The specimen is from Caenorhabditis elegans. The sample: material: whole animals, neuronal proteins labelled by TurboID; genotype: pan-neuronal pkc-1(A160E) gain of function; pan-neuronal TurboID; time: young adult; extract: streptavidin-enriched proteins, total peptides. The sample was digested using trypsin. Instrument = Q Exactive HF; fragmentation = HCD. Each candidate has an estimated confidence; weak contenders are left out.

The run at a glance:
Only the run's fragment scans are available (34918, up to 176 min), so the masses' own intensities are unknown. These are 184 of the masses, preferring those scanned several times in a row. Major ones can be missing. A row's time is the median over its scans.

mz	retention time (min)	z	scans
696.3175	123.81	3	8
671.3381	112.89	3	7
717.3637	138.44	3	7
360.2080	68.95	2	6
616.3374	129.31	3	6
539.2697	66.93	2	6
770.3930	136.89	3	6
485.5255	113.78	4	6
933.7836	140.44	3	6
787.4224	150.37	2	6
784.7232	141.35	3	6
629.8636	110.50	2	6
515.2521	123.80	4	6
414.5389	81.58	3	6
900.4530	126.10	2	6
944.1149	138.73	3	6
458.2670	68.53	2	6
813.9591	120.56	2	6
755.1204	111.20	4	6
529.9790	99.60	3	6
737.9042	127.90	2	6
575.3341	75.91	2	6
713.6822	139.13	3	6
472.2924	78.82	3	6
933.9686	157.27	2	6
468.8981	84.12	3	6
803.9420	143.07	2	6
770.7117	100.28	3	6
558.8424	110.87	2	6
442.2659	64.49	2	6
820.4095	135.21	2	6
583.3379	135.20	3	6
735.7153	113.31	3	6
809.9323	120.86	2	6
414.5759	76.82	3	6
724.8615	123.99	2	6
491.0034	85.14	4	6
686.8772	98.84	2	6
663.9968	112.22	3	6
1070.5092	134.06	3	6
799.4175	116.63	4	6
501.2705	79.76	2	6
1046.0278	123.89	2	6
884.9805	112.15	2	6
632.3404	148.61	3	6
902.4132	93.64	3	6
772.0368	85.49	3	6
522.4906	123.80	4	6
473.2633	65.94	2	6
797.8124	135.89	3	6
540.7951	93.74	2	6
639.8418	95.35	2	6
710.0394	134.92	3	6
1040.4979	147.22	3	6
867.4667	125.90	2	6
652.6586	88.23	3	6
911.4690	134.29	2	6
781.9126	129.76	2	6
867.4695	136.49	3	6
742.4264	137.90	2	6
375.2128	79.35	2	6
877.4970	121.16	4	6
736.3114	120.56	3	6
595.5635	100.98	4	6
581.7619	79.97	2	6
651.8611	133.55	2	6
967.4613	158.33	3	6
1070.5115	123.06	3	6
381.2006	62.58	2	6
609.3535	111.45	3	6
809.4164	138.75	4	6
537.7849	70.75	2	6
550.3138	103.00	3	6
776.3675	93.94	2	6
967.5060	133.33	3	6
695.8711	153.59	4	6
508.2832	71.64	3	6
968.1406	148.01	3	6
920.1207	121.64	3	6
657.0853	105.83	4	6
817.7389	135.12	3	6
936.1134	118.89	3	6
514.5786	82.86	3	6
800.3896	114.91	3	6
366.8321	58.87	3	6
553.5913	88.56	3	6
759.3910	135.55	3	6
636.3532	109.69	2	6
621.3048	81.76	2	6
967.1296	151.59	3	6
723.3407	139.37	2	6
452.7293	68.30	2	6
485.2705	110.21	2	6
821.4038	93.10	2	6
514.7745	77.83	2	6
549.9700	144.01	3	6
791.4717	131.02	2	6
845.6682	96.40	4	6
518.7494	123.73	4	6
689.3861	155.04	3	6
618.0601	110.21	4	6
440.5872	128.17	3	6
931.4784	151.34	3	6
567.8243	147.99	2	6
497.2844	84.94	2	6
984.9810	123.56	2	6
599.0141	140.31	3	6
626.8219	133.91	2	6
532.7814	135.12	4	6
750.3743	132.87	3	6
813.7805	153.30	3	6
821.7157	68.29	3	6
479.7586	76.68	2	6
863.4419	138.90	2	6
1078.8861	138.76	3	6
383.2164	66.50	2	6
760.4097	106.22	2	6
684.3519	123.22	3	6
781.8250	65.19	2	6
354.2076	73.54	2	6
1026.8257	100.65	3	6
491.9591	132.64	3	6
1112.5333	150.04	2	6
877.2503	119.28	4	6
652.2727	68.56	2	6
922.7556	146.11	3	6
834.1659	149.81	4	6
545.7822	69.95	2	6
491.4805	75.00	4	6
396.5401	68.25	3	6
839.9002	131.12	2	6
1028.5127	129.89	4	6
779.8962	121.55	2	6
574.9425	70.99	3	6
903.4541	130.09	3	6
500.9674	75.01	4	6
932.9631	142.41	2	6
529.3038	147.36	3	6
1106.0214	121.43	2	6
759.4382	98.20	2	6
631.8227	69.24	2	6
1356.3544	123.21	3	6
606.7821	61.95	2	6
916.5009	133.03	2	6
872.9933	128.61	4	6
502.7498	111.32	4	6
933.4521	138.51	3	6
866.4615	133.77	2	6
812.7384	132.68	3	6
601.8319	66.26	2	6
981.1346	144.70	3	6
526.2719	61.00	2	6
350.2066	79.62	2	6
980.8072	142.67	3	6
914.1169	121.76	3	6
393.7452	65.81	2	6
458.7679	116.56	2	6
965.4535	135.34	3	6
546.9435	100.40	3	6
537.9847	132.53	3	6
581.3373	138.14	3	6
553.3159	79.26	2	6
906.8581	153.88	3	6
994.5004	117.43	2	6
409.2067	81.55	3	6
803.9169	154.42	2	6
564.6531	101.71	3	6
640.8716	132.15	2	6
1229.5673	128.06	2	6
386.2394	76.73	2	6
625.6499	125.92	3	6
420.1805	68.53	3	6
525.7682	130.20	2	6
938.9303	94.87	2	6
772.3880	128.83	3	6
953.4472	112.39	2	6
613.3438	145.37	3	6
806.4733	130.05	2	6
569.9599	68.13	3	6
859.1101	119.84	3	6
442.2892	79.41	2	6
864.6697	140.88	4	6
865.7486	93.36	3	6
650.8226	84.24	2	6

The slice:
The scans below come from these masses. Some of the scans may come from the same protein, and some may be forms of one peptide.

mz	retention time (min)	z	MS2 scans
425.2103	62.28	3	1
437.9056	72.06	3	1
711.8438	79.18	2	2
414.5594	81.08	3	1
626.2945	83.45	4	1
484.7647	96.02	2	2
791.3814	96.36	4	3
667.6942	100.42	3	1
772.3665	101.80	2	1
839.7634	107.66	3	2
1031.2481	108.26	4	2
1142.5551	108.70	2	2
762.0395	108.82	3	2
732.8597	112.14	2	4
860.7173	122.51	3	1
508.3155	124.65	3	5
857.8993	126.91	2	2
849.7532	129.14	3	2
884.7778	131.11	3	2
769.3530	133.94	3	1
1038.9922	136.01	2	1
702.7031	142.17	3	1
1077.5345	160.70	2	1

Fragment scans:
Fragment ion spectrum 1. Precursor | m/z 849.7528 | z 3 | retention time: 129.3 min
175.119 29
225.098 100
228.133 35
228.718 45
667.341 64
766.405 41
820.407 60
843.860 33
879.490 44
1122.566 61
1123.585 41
Candidate: SHPPTTAQYQNSLNELVSLYER (90%)
Source protein: Telomere_reg-2 domain-containing protein (CELE_F55A12.5, O01756)
Fragment assignments: 175.119 -> y1+, 667.341 -> y5+, 766.405 -> y6+, 879.490 -> y7+, 1122.566 -> y9+, 225.098 -> b2+, 820.407 -> b8+, 228.133 -> int LN

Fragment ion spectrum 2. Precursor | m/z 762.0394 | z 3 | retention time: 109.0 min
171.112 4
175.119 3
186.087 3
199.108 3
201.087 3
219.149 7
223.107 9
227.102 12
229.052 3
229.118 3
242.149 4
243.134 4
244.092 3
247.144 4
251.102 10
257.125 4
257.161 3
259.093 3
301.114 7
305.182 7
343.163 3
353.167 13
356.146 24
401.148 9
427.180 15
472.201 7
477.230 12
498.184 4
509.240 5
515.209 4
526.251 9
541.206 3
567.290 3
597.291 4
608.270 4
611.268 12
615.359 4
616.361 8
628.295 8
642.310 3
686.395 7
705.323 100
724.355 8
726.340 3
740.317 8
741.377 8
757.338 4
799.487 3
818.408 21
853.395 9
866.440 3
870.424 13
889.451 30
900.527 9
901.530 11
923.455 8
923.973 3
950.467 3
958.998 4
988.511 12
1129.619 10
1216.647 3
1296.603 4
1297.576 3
Candidate: IDNEGVIEPEEAVALPMGDSAK (99%)
Source protein: STI1 domain-containing protein (hip-1, G5EE04)
Fragment assignments: 305.182 -> y3+, 477.230 -> y5+, 608.270 -> y6+, 705.323 -> y7+, 353.167 -> y7++, 818.408 -> y8+, 889.451 -> y9+, 988.511 -> y10+, 229.118 -> b2+, 343.163 -> b3+, 472.201 -> b4+, 628.295 -> b6+, 741.377 -> b7+, 870.424 -> b8+, 1296.603 -> b12+, 611.268 -> b6-NH3+, 724.355 -> b7-NH3+, 853.395 -> b8-NH3+, 171.112 -> int AV, 199.108 -> int EP-CO, 201.087 -> int EA, 227.102 -> int EP, 242.149 -> int AVA, 243.134 -> int IE, 244.092 -> int NE, 259.093 -> int EE, 301.114 -> int NEG, 356.146 -> int EPE, 401.148 -> int PMGD, 427.180 -> int PEEA, 526.251 -> int PEEAV, 597.291 -> int PEEAVA
Likely co-fragmented peptide: VFFDITIAGKPTGR [z=2] - 175.119 -> y1+, 247.144 -> b2+, 509.240 -> b4+, 615.359 -> y6+, 686.395 -> y7+, 900.527 -> y9+

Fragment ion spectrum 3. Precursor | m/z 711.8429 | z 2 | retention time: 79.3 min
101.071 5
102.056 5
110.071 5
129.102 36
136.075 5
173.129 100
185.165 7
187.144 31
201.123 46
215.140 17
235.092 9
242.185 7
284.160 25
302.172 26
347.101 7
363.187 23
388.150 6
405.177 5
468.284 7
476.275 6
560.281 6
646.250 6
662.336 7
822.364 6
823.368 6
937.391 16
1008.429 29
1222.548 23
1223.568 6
Candidate: TVTIADC[Carbamidomethyl]GELKSE (99%)
Source protein: Peptidyl-prolyl cis-trans isomerase 1 (cyn-1, P52009)
Fragment assignments: 235.092 -> y2+, 363.187 -> y3+, 476.275 -> y4+, 662.336 -> y6+, 822.364 -> y7+, 937.391 -> y8+, 1008.429 -> y9+, 1222.548 -> y11+, 201.123 -> b2+, 302.172 -> b3+, 284.160 -> b3-H2O+, 468.284 -> b5-H2O+, 173.129 -> a2+, 187.144 -> int TI-CO, 215.140 -> int TI, 242.185 -> int LK, 347.101 -> int ADC[Carbamidomethyl], 102.056 -> immonium E, 823.368 -> y7+ iso1

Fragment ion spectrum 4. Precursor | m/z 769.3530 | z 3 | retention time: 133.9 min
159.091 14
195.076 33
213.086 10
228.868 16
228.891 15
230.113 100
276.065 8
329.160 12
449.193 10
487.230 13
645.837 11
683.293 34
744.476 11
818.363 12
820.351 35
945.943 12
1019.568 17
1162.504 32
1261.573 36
Candidate: TQWAALC[Carbamidomethyl]DVVDQVHSFC[Carbamidomethyl]GGR (90%)
Source protein: AB hydrolase-1 domain-containing protein (CELE_K01A2.5, Q9TZ58)
Fragment assignments: 449.193 -> y4+, 683.293 -> y6+, 820.351 -> y7+, 1162.504 -> y10+, 1261.573 -> y11+, 230.113 -> b2+, 487.230 -> b4+, 213.086 -> b2-NH3+, 276.065 -> int C[Carbamidomethyl]D, 329.160 -> int WAA, 159.091 -> immonium W

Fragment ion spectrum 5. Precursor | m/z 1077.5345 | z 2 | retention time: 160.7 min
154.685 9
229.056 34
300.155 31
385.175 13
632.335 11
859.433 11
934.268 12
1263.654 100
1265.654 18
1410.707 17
Candidate: LADVSEEFPPFAVADMLFR (60%)
Source protein: Monoglyceride lipase faah-4 (faah-4, Q9U217), if the peptide is right
Fragment assignments: 1263.654 -> y11+, 632.335 -> y11++, 1410.707 -> y12+, 300.155 -> b3+

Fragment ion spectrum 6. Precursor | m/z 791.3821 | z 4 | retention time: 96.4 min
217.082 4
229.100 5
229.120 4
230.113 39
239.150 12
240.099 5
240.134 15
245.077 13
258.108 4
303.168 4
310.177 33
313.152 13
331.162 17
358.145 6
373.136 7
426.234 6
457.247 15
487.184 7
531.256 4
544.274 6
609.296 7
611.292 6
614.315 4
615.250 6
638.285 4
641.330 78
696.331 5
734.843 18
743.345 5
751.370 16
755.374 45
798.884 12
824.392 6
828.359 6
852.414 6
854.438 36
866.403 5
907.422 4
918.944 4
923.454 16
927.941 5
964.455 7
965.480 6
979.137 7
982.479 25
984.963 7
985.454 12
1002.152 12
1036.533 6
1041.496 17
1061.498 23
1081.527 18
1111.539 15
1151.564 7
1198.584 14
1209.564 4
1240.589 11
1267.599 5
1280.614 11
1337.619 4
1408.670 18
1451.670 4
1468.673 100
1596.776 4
Candidate: SAATLDAHSQVLDEQKPMEEQVNPSFYK (99%)
Source protein: Glutamate dehydrogenase (gdh-1, Q23621)
Fragment assignments: 310.177 -> y2+, 457.247 -> y3+, 544.274 -> y4+, 641.330 -> y5+, 755.374 -> y6+, 854.438 -> y7+, 1111.539 -> y9+, 1240.589 -> y10+, 1468.673 -> y12+, 734.843 -> y12++, 1596.776 -> y13+, 798.884 -> y13++, 984.963 -> y16++, 1041.496 -> y17++, 1198.584 -> y20++, 1002.152 -> y26+++, 230.113 -> b3+, 331.162 -> b4+, 1081.527 -> b11+, 965.480 -> y8-NH3+, 1451.670 -> y12-NH3+, 313.152 -> b4-H2O+, 426.234 -> b5-H2O+, 964.455 -> b10-H2O+, 303.168 -> a4+, 217.082 -> int DE-CO, 229.100 -> int PM, 229.120 -> int LD, 240.099 -> int EQ-H2O, 245.077 -> int DE, 258.108 -> int EQ, 358.145 -> int PME, 373.136 -> int DEQ, 487.184 -> int PMEE

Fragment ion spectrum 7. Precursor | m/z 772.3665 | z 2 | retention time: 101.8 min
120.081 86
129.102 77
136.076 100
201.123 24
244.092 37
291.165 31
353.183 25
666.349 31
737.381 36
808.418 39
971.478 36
Candidate: LSNEEYAADFISGK (90%)
Source protein: UDP-Glucose Glycoprotein glucosylTransferase (uggt-1, Q9GPA0)
Fragment assignments: 291.165 -> y3+, 666.349 -> y6+, 737.381 -> y7+, 808.418 -> y8+, 971.478 -> y9+, 201.123 -> b2+, 129.102 -> y1-H2O+, 244.092 -> int NE, 120.081 -> immonium F, 136.076 -> immonium Y

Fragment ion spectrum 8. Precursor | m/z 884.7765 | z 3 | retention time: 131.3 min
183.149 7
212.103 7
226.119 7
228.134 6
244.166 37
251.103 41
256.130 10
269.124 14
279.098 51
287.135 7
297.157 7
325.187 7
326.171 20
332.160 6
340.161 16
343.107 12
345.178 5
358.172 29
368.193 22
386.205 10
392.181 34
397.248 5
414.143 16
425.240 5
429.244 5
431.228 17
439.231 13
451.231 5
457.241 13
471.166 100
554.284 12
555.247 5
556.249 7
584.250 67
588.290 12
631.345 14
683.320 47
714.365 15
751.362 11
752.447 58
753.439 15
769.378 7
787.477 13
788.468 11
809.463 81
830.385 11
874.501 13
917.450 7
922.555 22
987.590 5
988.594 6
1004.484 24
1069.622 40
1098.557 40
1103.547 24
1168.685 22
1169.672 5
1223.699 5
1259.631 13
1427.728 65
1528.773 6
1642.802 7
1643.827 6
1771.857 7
Candidate: VGASAAPIDVENTPAGVVSSLEHFER (99%)
Source protein: Monoglyceride lipase faah-4 (faah-4, Q9U217)
Fragment assignments: 451.231 -> y3+, 226.119 -> y3++, 588.290 -> y4+, 917.450 -> y7+, 1004.484 -> y8+, 1103.547 -> y9+, 1259.631 -> y11+, 1427.728 -> y13+, 714.365 -> y13++, 1528.773 -> y14+, 1642.802 -> y15+, 1771.857 -> y16+, 1098.557 -> y20++, 228.134 -> b3+, 386.205 -> b5+, 457.241 -> b6+, 554.284 -> b7+, 287.135 -> y2-NH3+, 297.157 -> b4-H2O+, 368.193 -> b5-H2O+, 439.231 -> b6-H2O+, 429.244 -> a6+, 325.187 -> int PAGV, 326.171 -> int PID, 425.240 -> int PIDV

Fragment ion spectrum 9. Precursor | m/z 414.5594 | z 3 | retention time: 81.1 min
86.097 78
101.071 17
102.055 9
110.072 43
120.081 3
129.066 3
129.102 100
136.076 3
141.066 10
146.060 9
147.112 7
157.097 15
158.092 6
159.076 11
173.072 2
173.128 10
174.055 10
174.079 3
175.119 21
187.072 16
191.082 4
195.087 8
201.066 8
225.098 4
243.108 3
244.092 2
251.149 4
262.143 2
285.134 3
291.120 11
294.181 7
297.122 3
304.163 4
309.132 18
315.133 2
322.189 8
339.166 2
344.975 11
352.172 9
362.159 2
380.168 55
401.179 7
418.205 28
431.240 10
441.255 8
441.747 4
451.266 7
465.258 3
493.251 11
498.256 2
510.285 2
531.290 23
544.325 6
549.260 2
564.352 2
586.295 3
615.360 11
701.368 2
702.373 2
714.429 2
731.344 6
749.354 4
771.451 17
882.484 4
Candidate: GVGEQGVALHFK (99%)
Source protein: Peptidyl-prolyl cis-trans isomerase 1 (cyn-1, P52009)
Fragment assignments: 147.112 -> y1+, 294.181 -> y2+, 431.240 -> y3+, 544.325 -> y4+, 615.360 -> y5+, 714.429 -> y6+, 771.451 -> y7+, 157.097 -> b2+, 882.484 -> y8-NH3+, 441.747 -> y8-NH3++, 129.102 -> a2+, 159.076 -> int GE-CO, 187.072 -> int GE, 251.149 -> int LH, 285.134 -> int HF, 322.189 -> int ALH, 86.097 -> immonium L/I, 101.071 -> immonium Q, 102.055 -> immonium E, 110.072 -> immonium H, 120.081 -> immonium F

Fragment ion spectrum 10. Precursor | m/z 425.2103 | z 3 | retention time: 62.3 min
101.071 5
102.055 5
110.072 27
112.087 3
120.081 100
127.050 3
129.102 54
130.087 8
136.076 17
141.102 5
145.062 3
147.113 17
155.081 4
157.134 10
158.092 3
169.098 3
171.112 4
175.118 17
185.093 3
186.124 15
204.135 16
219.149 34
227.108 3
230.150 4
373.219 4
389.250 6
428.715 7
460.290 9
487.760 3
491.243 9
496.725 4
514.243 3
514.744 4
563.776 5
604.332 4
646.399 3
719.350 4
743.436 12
Candidate: FVGNHDIASEGK (99%)
Source protein: Mitochondrial Ribosomal Protein, Small (mrps-34, Q21601)
Fragment assignments: 147.113 -> y1+, 204.135 -> y2+, 491.243 -> y5+, 604.332 -> y6+, 719.350 -> y7+, 428.715 -> y8++, 514.243 -> y10++, 563.776 -> y11++, 129.102 -> y1-H2O+, 130.087 -> y1-NH3+, 186.124 -> y2-H2O+, 219.149 -> a2+, 102.055 -> immonium E, 110.072 -> immonium H, 120.081 -> immonium F, 514.744 -> y10++ iso1

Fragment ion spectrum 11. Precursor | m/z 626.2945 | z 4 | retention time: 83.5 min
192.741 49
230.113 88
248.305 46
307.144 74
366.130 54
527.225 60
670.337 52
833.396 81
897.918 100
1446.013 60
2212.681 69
Candidate: TQSDYIESSEHIKDTQIGYC[Carbamidomethyl]K (90%)
Source protein: AB hydrolase-1 domain-containing protein (CELE_K01A2.5, Q9TZ58)
Fragment assignments: 307.144 -> y2+, 527.225 -> y4+, 833.396 -> y14++, 897.918 -> y15++, 230.113 -> b2+, 366.130 -> int SDY

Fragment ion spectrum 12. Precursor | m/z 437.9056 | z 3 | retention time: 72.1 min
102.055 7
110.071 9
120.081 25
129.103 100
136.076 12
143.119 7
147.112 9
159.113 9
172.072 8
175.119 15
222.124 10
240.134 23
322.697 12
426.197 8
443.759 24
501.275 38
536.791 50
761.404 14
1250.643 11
Candidate: [Gln->pyro-Glu]-QKADIELAERR (99%)
Source protein: STI1 domain-containing protein (hip-1, G5EE04)
Fragment assignments: 175.119 -> y1+, 322.697 -> y5++, 443.759 -> y7++, 501.275 -> y8++, 536.791 -> y9++, 240.134 -> b2+, 426.197 -> b4+, 222.124 -> b2-H2O+, 102.055 -> immonium E

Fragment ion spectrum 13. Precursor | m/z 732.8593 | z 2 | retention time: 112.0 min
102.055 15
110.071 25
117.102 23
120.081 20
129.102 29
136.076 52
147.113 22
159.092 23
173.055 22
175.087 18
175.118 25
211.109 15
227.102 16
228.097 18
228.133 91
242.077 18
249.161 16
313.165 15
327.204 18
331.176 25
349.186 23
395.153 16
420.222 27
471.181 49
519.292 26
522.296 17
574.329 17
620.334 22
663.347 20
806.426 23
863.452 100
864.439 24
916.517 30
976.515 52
Candidate: unidentified

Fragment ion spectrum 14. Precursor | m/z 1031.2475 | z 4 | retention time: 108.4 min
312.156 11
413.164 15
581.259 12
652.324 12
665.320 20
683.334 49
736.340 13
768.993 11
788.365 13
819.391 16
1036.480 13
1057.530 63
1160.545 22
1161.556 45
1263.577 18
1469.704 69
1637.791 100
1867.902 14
Candidate: IC[Carbamidomethyl]TEFEKQPELAEVQPVDAATQPAPEADPASIEHFEK (60%)
Source protein: Putative peroxisomal biogenesis factor 19 (prx-19, P34453), if the peptide is right
Fragment assignments: 1057.530 -> y9+, 1469.704 -> y13+, 1637.791 -> y15+, 819.391 -> y15++, 1160.545 -> y22++, 1036.480 -> b8+, 788.365 -> b13++, 312.156 -> int PVD, 413.164 -> int PEAD, 581.259 -> int PAPEAD

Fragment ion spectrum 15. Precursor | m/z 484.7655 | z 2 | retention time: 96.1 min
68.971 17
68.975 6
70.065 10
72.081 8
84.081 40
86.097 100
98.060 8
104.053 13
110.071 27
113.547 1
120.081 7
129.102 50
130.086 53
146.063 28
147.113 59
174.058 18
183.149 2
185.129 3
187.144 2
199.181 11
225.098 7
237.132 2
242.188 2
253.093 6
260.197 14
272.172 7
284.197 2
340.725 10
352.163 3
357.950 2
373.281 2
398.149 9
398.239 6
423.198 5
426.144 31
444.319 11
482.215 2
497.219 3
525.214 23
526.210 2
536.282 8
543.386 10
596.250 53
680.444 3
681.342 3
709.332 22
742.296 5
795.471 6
Candidate: [Acetyl]-MDHVALLK (99%)
Source protein: STI1 domain-containing protein (hip-1, G5EE04)
Fragment assignments: 147.113 -> y1+, 260.197 -> y2+, 373.281 -> y3+, 444.319 -> y4+, 543.386 -> y5+, 680.444 -> y6+, 340.725 -> y6++, 795.471 -> y7+, 398.239 -> y7++, 174.058 -> b1+, 426.144 -> b3+, 525.214 -> b4+, 596.250 -> b5+, 709.332 -> b6+, 129.102 -> y1-H2O+, 130.086 -> y1-NH3+, 242.188 -> y2-H2O+, 146.063 -> a1+, 398.149 -> a3+, 497.219 -> a4+, 681.342 -> a6+, 185.129 -> int AL, 225.098 -> int DH-CO, 253.093 -> int DH, 284.197 -> int VAL, 352.163 -> int DHV, 423.198 -> int DHVA, 72.081 -> immonium V, 84.081 -> immonium K-NH3, 86.097 -> immonium L/I, 104.053 -> immonium M, 110.071 -> immonium H

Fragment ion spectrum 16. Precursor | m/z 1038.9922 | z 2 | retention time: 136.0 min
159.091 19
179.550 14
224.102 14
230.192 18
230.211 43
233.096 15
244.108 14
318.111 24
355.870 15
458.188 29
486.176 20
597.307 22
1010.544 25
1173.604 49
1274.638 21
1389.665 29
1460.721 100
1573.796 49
Candidate: EMGWIADTYAQTIGHLDR (90%)
Source protein: Glutamate dehydrogenase (gdh-1, Q23621)
Fragment assignments: 597.307 -> y5+, 1010.544 -> y9+, 1173.604 -> y10+, 1274.638 -> y11+, 1389.665 -> y12+, 1460.721 -> y13+, 1573.796 -> y14+, 318.111 -> b3+, 486.176 -> b4-H2O+, 233.096 -> a2+, 244.108 -> int GW, 159.091 -> immonium W

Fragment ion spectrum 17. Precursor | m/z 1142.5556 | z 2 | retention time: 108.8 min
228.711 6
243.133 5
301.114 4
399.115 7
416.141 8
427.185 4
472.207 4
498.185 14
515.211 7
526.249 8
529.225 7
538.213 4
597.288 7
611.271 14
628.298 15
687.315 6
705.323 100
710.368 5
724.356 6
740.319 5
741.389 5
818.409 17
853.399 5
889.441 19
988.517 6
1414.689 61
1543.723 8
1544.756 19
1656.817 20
The same neutral mass as scan 2, in a different charge state and at about the same time. Shared peaks include that scan's b4+, b6+, b7+, y7+, y8+, y9+ and y10+.
Candidate: IDNEGVIEPEEAVALPMGDSAK (90%)
Source protein: STI1 domain-containing protein (hip-1, G5EE04)
Fragment assignments: 705.323 -> y7+, 818.409 -> y8+, 889.441 -> y9+, 988.517 -> y10+, 1414.689 -> y14+, 1543.723 -> y15+, 1656.817 -> y16+, 472.207 -> b4+, 529.225 -> b5+, 628.298 -> b6+, 741.389 -> b7+, 687.315 -> y7-H2O+, 611.271 -> b6-NH3+, 724.356 -> b7-NH3+, 853.399 -> b8-NH3+, 243.133 -> int IE, 301.114 -> int NEG, 416.141 -> int DNEG, 427.185 -> int PEEA, 526.249 -> int PEEAV, 597.288 -> int PEEAVA

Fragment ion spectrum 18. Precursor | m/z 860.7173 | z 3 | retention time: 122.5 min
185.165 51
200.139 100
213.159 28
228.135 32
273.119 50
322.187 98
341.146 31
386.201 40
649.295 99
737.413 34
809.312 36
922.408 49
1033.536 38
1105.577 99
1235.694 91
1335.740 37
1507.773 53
Candidate: NLGETGFYTTPENAYLC[Carbamidomethyl]PDDFR (60%)
Source protein: Putative actin-binding protein UNC-115 (unc-115, O77133), if the peptide is right
Fragment assignments: 322.187 -> y2+, 649.295 -> y5+, 922.408 -> y7+, 228.135 -> b2+, 200.139 -> a2+, 341.146 -> int PEN

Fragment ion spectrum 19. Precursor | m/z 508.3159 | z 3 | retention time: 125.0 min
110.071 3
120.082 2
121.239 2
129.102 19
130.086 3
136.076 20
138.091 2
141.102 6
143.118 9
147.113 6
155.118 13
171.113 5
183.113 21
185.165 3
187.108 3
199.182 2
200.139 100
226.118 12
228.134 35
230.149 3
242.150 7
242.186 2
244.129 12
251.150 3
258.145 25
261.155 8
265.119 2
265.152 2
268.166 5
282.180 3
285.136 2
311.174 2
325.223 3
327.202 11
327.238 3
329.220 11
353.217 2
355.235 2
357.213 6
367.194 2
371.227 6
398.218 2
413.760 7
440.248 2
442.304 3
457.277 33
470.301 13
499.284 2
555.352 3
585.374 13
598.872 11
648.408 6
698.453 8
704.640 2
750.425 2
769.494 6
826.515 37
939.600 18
Candidate: NLVSGILGAIKPVNK (99%)
Source protein: Glutamate dehydrogenase (gdh-1, Q23621)
Fragment assignments: 147.113 -> y1+, 261.155 -> y2+, 457.277 -> y4+, 585.374 -> y5+, 698.453 -> y6+, 769.494 -> y7+, 826.515 -> y8+, 413.760 -> y8++, 939.600 -> y9+, 470.301 -> y9++, 555.352 -> y11++, 598.872 -> y12++, 648.408 -> y13++, 228.134 -> b2+, 327.202 -> b3+, 129.102 -> y1-H2O+, 130.086 -> y1-NH3+, 244.129 -> y2-NH3+, 440.248 -> y4-NH3+, 200.139 -> a2+, 143.118 -> int GI-CO, 171.113 -> int GI, 187.108 -> int VS, 242.150 -> int LGA, 242.186 -> int IK, 258.145 -> int SGI, 311.174 -> int PVN, 325.223 -> int KPV, 355.235 -> int ILGA, 357.213 -> int LVSG, 371.227 -> int SGIL

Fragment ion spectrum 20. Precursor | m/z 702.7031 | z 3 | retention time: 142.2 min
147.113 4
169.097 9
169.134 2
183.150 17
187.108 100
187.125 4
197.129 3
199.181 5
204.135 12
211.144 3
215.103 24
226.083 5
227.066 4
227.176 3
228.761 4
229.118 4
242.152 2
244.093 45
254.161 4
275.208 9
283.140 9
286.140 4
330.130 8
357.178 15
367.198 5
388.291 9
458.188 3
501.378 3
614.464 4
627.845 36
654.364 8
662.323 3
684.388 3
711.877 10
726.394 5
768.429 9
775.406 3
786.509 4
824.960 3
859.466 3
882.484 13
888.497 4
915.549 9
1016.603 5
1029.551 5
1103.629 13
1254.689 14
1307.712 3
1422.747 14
Candidate: DVDQLIDGFSTEGDLLLKK (99%)
Source protein: Monoglyceride lipase faah-4 (faah-4, Q9U217)
Fragment assignments: 147.113 -> y1+, 275.208 -> y2+, 388.291 -> y3+, 501.378 -> y4+, 614.464 -> y5+, 786.509 -> y7+, 915.549 -> y8+, 1016.603 -> y9+, 1103.629 -> y10+, 1307.712 -> y12+, 654.364 -> y12++, 1422.747 -> y13+, 711.877 -> y13++, 824.960 -> y15++, 215.103 -> b2+, 330.130 -> b3+, 458.188 -> b4+, 187.108 -> a2+, 199.181 -> int LI-CO, 227.176 -> int LI, 229.118 -> int ID, 242.152 -> int QL, 244.093 -> int DQ, 286.140 -> int IDG, 357.178 -> int DQL

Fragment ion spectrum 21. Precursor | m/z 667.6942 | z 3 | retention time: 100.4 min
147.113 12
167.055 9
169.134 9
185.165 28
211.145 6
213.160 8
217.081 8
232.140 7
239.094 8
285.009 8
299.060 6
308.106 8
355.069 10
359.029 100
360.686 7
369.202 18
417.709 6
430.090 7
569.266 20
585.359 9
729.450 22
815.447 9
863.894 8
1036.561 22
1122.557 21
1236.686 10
Candidate: KTDSHPVSLSGYGVELAIK (90%)
Source protein: UDP-Glucose Glycoprotein glucosylTransferase (uggt-1, Q9GPA0)
Fragment assignments: 147.113 -> y1+, 729.450 -> y7+, 1036.561 -> y10+, 1236.686 -> y12+, 569.266 -> b5+, 417.709 -> b8-H2O++

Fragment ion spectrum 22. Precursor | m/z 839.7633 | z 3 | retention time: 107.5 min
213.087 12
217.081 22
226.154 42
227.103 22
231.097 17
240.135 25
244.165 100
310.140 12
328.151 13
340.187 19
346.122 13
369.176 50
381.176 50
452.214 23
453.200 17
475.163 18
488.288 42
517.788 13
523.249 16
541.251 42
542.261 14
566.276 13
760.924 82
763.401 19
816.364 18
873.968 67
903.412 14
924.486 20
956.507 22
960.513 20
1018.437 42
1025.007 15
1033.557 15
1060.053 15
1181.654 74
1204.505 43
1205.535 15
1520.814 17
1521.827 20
Candidate: ETPAAEATPEPEIPKPEEIPFPK (90%)
Source protein: STI1 domain-containing protein (hip-1, G5EE04)
Fragment assignments: 244.165 -> y2+, 488.288 -> y4+, 956.507 -> y8+, 1181.654 -> y10+, 1520.814 -> y13+, 760.924 -> y13++, 873.968 -> y15++, 924.486 -> y16++, 1060.053 -> y19++, 231.097 -> b2+, 328.151 -> b3+, 226.154 -> y2-H2O+, 213.087 -> b2-H2O+, 310.140 -> b3-H2O+, 381.176 -> b4-H2O+, 452.214 -> b5-H2O+, 1205.535 -> b12-H2O+, 227.103 -> int PE, 240.135 -> int PAA, 340.187 -> int PEI, 369.176 -> int PAAE, 453.200 -> int PEPE, 1521.827 -> y13+ iso1
Likely co-fragmented peptide: TDEEWDSFQFC[Carbamidomethyl]SK [z=2] - 217.081 -> b2+, 346.122 -> b3+, 475.163 -> b4+, 816.364 -> y6+, 1204.505 -> y9+

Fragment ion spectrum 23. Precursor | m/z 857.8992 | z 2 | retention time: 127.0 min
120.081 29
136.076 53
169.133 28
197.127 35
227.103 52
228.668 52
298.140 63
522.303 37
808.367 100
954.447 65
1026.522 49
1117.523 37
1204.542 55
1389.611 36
Candidate: VPEANSYWMDSFIR (99%)
Source protein: Dihydrolipoyllysine-residue acetyltransferase component of pyruvate dehydrogenase complex, mitochondrial (dlat-1, Q19749)
Fragment assignments: 522.303 -> y4+, 954.447 -> y7+, 1117.523 -> y8+, 1204.542 -> y9+, 1389.611 -> y11+, 808.367 -> y13++, 197.127 -> b2+, 169.133 -> a2+, 227.103 -> int PE, 298.140 -> int PEA, 120.081 -> immonium F, 136.076 -> immonium Y

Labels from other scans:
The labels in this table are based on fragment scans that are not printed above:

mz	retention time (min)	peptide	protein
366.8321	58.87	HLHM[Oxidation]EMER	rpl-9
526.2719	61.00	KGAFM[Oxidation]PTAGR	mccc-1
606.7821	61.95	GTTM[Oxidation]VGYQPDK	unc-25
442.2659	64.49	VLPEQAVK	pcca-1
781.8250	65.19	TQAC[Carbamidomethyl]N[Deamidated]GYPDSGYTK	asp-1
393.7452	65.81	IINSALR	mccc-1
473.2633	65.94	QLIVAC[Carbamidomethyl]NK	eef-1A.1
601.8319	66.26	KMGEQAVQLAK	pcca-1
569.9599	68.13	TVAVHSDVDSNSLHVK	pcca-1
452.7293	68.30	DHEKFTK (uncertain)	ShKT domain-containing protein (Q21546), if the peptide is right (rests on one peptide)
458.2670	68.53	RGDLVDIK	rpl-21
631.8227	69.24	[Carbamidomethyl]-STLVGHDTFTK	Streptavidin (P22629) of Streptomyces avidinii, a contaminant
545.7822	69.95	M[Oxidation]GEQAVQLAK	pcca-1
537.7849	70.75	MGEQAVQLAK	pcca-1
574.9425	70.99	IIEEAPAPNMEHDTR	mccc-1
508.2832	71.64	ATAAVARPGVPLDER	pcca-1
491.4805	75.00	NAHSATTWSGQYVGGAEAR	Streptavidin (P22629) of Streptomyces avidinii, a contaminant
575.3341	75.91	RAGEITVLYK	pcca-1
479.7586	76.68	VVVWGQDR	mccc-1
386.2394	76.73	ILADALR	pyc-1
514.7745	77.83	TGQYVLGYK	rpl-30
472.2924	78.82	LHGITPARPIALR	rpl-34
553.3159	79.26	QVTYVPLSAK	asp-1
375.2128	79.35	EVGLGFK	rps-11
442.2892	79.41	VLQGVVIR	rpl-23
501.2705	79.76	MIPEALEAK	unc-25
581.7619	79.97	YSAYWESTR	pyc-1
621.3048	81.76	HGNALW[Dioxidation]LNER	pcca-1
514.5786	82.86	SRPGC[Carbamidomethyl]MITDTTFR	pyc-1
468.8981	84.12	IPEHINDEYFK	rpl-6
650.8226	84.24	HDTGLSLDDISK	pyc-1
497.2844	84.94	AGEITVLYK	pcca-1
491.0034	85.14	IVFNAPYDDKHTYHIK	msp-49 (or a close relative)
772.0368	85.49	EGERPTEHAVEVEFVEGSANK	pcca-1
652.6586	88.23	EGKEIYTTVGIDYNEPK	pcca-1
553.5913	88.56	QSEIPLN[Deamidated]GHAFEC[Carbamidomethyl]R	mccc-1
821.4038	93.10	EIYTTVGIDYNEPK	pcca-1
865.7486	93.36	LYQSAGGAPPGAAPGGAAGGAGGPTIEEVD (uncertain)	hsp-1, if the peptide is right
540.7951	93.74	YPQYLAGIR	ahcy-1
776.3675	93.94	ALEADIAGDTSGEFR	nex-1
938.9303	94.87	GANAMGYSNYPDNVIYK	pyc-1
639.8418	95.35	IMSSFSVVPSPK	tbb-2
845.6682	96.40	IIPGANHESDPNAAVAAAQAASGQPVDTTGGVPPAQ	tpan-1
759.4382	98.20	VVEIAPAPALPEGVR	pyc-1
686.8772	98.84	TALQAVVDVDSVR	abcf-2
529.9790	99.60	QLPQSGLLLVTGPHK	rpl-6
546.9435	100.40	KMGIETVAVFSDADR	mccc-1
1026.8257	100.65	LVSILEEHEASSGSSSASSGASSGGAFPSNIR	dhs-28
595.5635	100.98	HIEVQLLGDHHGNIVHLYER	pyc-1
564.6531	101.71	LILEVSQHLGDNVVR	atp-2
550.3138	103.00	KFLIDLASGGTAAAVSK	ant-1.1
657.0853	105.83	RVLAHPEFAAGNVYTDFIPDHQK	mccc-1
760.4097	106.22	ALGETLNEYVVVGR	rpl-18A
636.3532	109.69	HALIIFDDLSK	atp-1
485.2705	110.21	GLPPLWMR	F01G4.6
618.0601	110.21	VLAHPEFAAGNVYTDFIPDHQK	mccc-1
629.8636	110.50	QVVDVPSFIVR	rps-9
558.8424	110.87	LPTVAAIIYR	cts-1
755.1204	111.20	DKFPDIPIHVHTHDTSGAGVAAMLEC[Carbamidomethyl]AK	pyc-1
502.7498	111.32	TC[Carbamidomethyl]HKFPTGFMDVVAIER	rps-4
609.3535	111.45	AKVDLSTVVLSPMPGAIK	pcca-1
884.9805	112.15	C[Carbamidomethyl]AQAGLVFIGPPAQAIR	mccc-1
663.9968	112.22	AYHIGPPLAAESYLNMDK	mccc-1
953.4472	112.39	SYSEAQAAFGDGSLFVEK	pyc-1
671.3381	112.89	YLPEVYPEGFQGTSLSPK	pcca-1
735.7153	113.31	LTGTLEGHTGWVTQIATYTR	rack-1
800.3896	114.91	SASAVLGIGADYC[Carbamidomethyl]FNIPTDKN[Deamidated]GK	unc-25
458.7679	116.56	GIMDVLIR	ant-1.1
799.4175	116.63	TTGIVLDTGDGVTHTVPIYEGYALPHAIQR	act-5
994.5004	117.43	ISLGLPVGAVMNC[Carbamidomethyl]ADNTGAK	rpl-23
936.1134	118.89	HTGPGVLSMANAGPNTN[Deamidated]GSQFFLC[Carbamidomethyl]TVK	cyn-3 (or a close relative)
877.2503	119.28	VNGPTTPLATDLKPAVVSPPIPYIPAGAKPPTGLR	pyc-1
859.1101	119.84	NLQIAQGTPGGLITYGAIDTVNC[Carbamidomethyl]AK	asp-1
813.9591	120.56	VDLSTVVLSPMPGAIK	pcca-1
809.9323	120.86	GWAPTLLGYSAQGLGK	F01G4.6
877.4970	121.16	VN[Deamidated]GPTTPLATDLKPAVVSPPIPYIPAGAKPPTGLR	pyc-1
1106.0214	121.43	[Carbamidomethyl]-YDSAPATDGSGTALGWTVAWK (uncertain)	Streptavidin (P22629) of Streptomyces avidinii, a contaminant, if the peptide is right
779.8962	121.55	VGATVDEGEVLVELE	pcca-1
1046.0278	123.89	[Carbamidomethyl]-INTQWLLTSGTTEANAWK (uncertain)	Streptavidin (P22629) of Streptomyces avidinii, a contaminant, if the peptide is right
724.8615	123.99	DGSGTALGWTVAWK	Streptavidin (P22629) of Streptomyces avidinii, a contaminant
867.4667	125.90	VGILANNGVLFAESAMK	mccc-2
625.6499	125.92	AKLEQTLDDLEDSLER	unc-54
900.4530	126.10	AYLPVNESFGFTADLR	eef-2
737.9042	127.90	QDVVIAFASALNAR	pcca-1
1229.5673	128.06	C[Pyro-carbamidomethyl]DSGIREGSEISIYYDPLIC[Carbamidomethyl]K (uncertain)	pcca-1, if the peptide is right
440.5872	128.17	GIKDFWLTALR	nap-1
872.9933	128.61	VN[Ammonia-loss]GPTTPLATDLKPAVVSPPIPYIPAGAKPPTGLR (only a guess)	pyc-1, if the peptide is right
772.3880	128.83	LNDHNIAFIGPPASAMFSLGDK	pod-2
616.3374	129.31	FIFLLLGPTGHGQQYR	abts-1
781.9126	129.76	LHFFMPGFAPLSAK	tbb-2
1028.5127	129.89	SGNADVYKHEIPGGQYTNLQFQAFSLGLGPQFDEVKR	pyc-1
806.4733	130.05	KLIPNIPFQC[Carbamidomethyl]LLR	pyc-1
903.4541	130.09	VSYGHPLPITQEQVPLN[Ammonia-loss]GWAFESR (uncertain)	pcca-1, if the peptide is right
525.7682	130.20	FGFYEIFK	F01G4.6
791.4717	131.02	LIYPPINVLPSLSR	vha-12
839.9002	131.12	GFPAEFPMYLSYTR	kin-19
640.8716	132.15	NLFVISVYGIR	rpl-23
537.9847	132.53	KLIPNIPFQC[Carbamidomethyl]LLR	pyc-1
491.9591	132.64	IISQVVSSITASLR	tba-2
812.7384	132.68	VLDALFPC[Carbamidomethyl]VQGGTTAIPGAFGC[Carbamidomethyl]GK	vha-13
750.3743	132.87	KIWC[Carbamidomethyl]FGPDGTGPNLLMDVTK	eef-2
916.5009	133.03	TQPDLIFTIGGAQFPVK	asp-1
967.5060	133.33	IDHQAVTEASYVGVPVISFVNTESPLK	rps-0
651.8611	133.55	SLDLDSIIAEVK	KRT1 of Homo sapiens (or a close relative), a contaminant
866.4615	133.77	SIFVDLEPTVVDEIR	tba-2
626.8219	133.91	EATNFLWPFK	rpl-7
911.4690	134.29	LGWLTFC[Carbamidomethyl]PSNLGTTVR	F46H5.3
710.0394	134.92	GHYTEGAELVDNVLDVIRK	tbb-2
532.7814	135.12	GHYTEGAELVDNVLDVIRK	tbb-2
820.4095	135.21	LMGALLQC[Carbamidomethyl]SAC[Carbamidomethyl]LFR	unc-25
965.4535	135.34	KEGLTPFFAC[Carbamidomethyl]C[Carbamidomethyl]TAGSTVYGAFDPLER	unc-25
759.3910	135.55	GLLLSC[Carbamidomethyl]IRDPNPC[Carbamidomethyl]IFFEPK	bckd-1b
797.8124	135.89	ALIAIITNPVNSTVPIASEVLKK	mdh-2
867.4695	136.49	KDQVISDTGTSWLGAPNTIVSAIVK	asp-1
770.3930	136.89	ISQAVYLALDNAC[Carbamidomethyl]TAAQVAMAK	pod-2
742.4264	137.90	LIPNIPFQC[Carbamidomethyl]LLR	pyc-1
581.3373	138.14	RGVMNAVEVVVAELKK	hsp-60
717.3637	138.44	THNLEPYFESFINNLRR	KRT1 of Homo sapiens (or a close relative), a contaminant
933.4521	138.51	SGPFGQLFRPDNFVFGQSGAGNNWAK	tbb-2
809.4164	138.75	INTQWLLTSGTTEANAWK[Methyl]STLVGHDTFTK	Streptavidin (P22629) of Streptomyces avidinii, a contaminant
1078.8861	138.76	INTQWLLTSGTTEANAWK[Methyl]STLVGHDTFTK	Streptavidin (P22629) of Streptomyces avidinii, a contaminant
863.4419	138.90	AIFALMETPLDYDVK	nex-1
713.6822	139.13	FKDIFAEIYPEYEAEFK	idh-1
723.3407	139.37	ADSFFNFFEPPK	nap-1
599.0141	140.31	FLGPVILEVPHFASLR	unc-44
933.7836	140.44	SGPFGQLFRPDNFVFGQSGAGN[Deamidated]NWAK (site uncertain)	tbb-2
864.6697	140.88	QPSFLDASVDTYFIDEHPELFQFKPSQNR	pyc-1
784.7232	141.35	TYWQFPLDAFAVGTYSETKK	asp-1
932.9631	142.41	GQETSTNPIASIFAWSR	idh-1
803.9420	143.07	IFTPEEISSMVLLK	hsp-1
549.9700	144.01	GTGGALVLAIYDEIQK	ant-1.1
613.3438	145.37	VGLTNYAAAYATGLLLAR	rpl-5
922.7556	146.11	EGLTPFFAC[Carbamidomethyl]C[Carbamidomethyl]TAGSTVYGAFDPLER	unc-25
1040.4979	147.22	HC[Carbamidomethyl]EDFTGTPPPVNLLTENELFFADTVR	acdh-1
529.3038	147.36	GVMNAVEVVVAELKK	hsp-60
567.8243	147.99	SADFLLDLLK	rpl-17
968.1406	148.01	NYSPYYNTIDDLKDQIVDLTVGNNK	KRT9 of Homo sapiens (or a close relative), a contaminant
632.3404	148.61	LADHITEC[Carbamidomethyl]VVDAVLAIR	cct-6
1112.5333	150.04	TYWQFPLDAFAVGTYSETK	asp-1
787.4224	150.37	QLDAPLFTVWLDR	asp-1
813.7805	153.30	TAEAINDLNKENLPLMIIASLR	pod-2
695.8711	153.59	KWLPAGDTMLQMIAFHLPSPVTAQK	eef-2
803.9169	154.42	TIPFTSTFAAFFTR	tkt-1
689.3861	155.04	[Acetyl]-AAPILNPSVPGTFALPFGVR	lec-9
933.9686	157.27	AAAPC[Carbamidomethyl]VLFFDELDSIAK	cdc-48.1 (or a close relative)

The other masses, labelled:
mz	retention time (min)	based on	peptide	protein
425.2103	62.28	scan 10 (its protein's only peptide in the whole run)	FVGNHDIASEGK	mrps-34 (rests on one peptide)
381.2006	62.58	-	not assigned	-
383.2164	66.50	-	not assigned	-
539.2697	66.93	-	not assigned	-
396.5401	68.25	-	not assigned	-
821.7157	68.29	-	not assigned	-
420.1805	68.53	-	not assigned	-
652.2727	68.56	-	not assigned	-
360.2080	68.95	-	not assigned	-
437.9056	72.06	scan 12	[Gln->pyro-Glu]-QKADIELAERR	hip-1
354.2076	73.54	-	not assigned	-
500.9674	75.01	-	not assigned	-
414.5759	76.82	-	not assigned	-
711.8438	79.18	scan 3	TVTIADC[Carbamidomethyl]GELKSE	cyn-1
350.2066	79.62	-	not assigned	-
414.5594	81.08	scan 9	GVGEQGVALHFK	cyn-1
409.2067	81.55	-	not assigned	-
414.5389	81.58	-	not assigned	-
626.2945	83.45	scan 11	TQSDYIESSEHIKDTQIGYC[Carbamidomethyl]K	AB hydrolase-1 domain-containing protein (Q9TZ58)
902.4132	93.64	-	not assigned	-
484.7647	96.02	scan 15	[Acetyl]-MDHVALLK	hip-1
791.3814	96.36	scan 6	SAATLDAHSQVLDEQKPMEEQVNPSFYK	gdh-1
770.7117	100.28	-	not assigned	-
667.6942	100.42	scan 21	KTDSHPVSLSGYGVELAIK	uggt-1
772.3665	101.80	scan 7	LSNEEYAADFISGK	uggt-1
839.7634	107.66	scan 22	ETPAAEATPEPEIPKPEEIPFPK	hip-1
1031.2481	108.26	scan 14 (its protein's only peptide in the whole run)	IC[Carbamidomethyl]TEFEKQPELAEVQPVDAATQPAPEADPASIEHFEK (uncertain)	prx-19, if the peptide is right (rests on one peptide)
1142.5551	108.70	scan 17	IDNEGVIEPEEAVALPMGDSAK	hip-1
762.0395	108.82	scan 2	IDNEGVIEPEEAVALPMGDSAK	hip-1
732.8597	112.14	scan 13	not assigned	-
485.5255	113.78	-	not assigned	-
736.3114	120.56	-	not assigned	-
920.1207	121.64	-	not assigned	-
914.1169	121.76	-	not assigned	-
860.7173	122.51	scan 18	NLGETGFYTTPENAYLC[Carbamidomethyl]PDDFR (uncertain)	unc-115, if the peptide is right
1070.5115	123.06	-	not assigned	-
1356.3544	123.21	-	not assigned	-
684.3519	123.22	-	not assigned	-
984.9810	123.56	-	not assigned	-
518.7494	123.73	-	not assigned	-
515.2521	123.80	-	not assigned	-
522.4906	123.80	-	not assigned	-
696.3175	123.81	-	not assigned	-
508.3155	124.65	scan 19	NLVSGILGAIKPVNK	gdh-1
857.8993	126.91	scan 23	VPEANSYWMDSFIR	dlat-1
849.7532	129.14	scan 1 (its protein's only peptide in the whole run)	SHPPTTAQYQNSLNELVSLYER	Telomere_reg-2 domain-containing protein (O01756) (rests on one peptide)
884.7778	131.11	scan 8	VGASAAPIDVENTPAGVVSSLEHFER	faah-4
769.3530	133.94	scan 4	TQWAALC[Carbamidomethyl]DVVDQVHSFC[Carbamidomethyl]GGR	AB hydrolase-1 domain-containing protein (Q9TZ58)
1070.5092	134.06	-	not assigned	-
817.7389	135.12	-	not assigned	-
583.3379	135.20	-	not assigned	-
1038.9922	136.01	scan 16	EMGWIADTYAQTIGHLDR	gdh-1
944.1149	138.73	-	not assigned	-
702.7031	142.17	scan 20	DVDQLIDGFSTEGDLLLKK	faah-4
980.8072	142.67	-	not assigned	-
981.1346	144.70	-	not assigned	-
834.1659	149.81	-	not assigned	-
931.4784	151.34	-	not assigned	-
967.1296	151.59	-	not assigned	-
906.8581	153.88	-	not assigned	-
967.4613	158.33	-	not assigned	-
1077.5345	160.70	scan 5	LADVSEEFPPFAVADMLFR (uncertain)	faah-4, if the peptide is right

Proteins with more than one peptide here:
- Scans 2, 12, 15, 17 and 22: 4 peptides of STI1 domain-containing protein (hip-1, G5EE04). These scans cover residues 1-8, 61-105 and 242-252 of its 422 residues.
- Scans 3 and 9: 2 peptides of Peptidyl-prolyl cis-trans isomerase 1 (cyn-1, P52009). These scans cover residues 63-74 and 180-192 of its 192 residues.
- Scans 4 and 11: 2 peptides of AB hydrolase-1 domain-containing protein (CELE_K01A2.5, Q9TZ58). These scans cover residues 2-22 and 172-191 of its 265 residues.
- Scans 6, 16 and 19: 3 peptides of Glutamate dehydrogenase (gdh-1, Q23621). These scans cover residues 18-45, 78-92 and 210-227 of its 536 residues.
- Scans 7 and 21: 2 peptides of UDP-Glucose Glycoprotein glucosylTransferase (uggt-1, Q9GPA0). These scans cover residues 204-222 and 787-800 of its 1493 residues.
- Scans 8 and 20: 2 peptides of Monoglyceride lipase faah-4 (faah-4, Q9U217). These scans cover residues 551-569 and 617-642 of its 647 residues. Scan 5 may belong here too.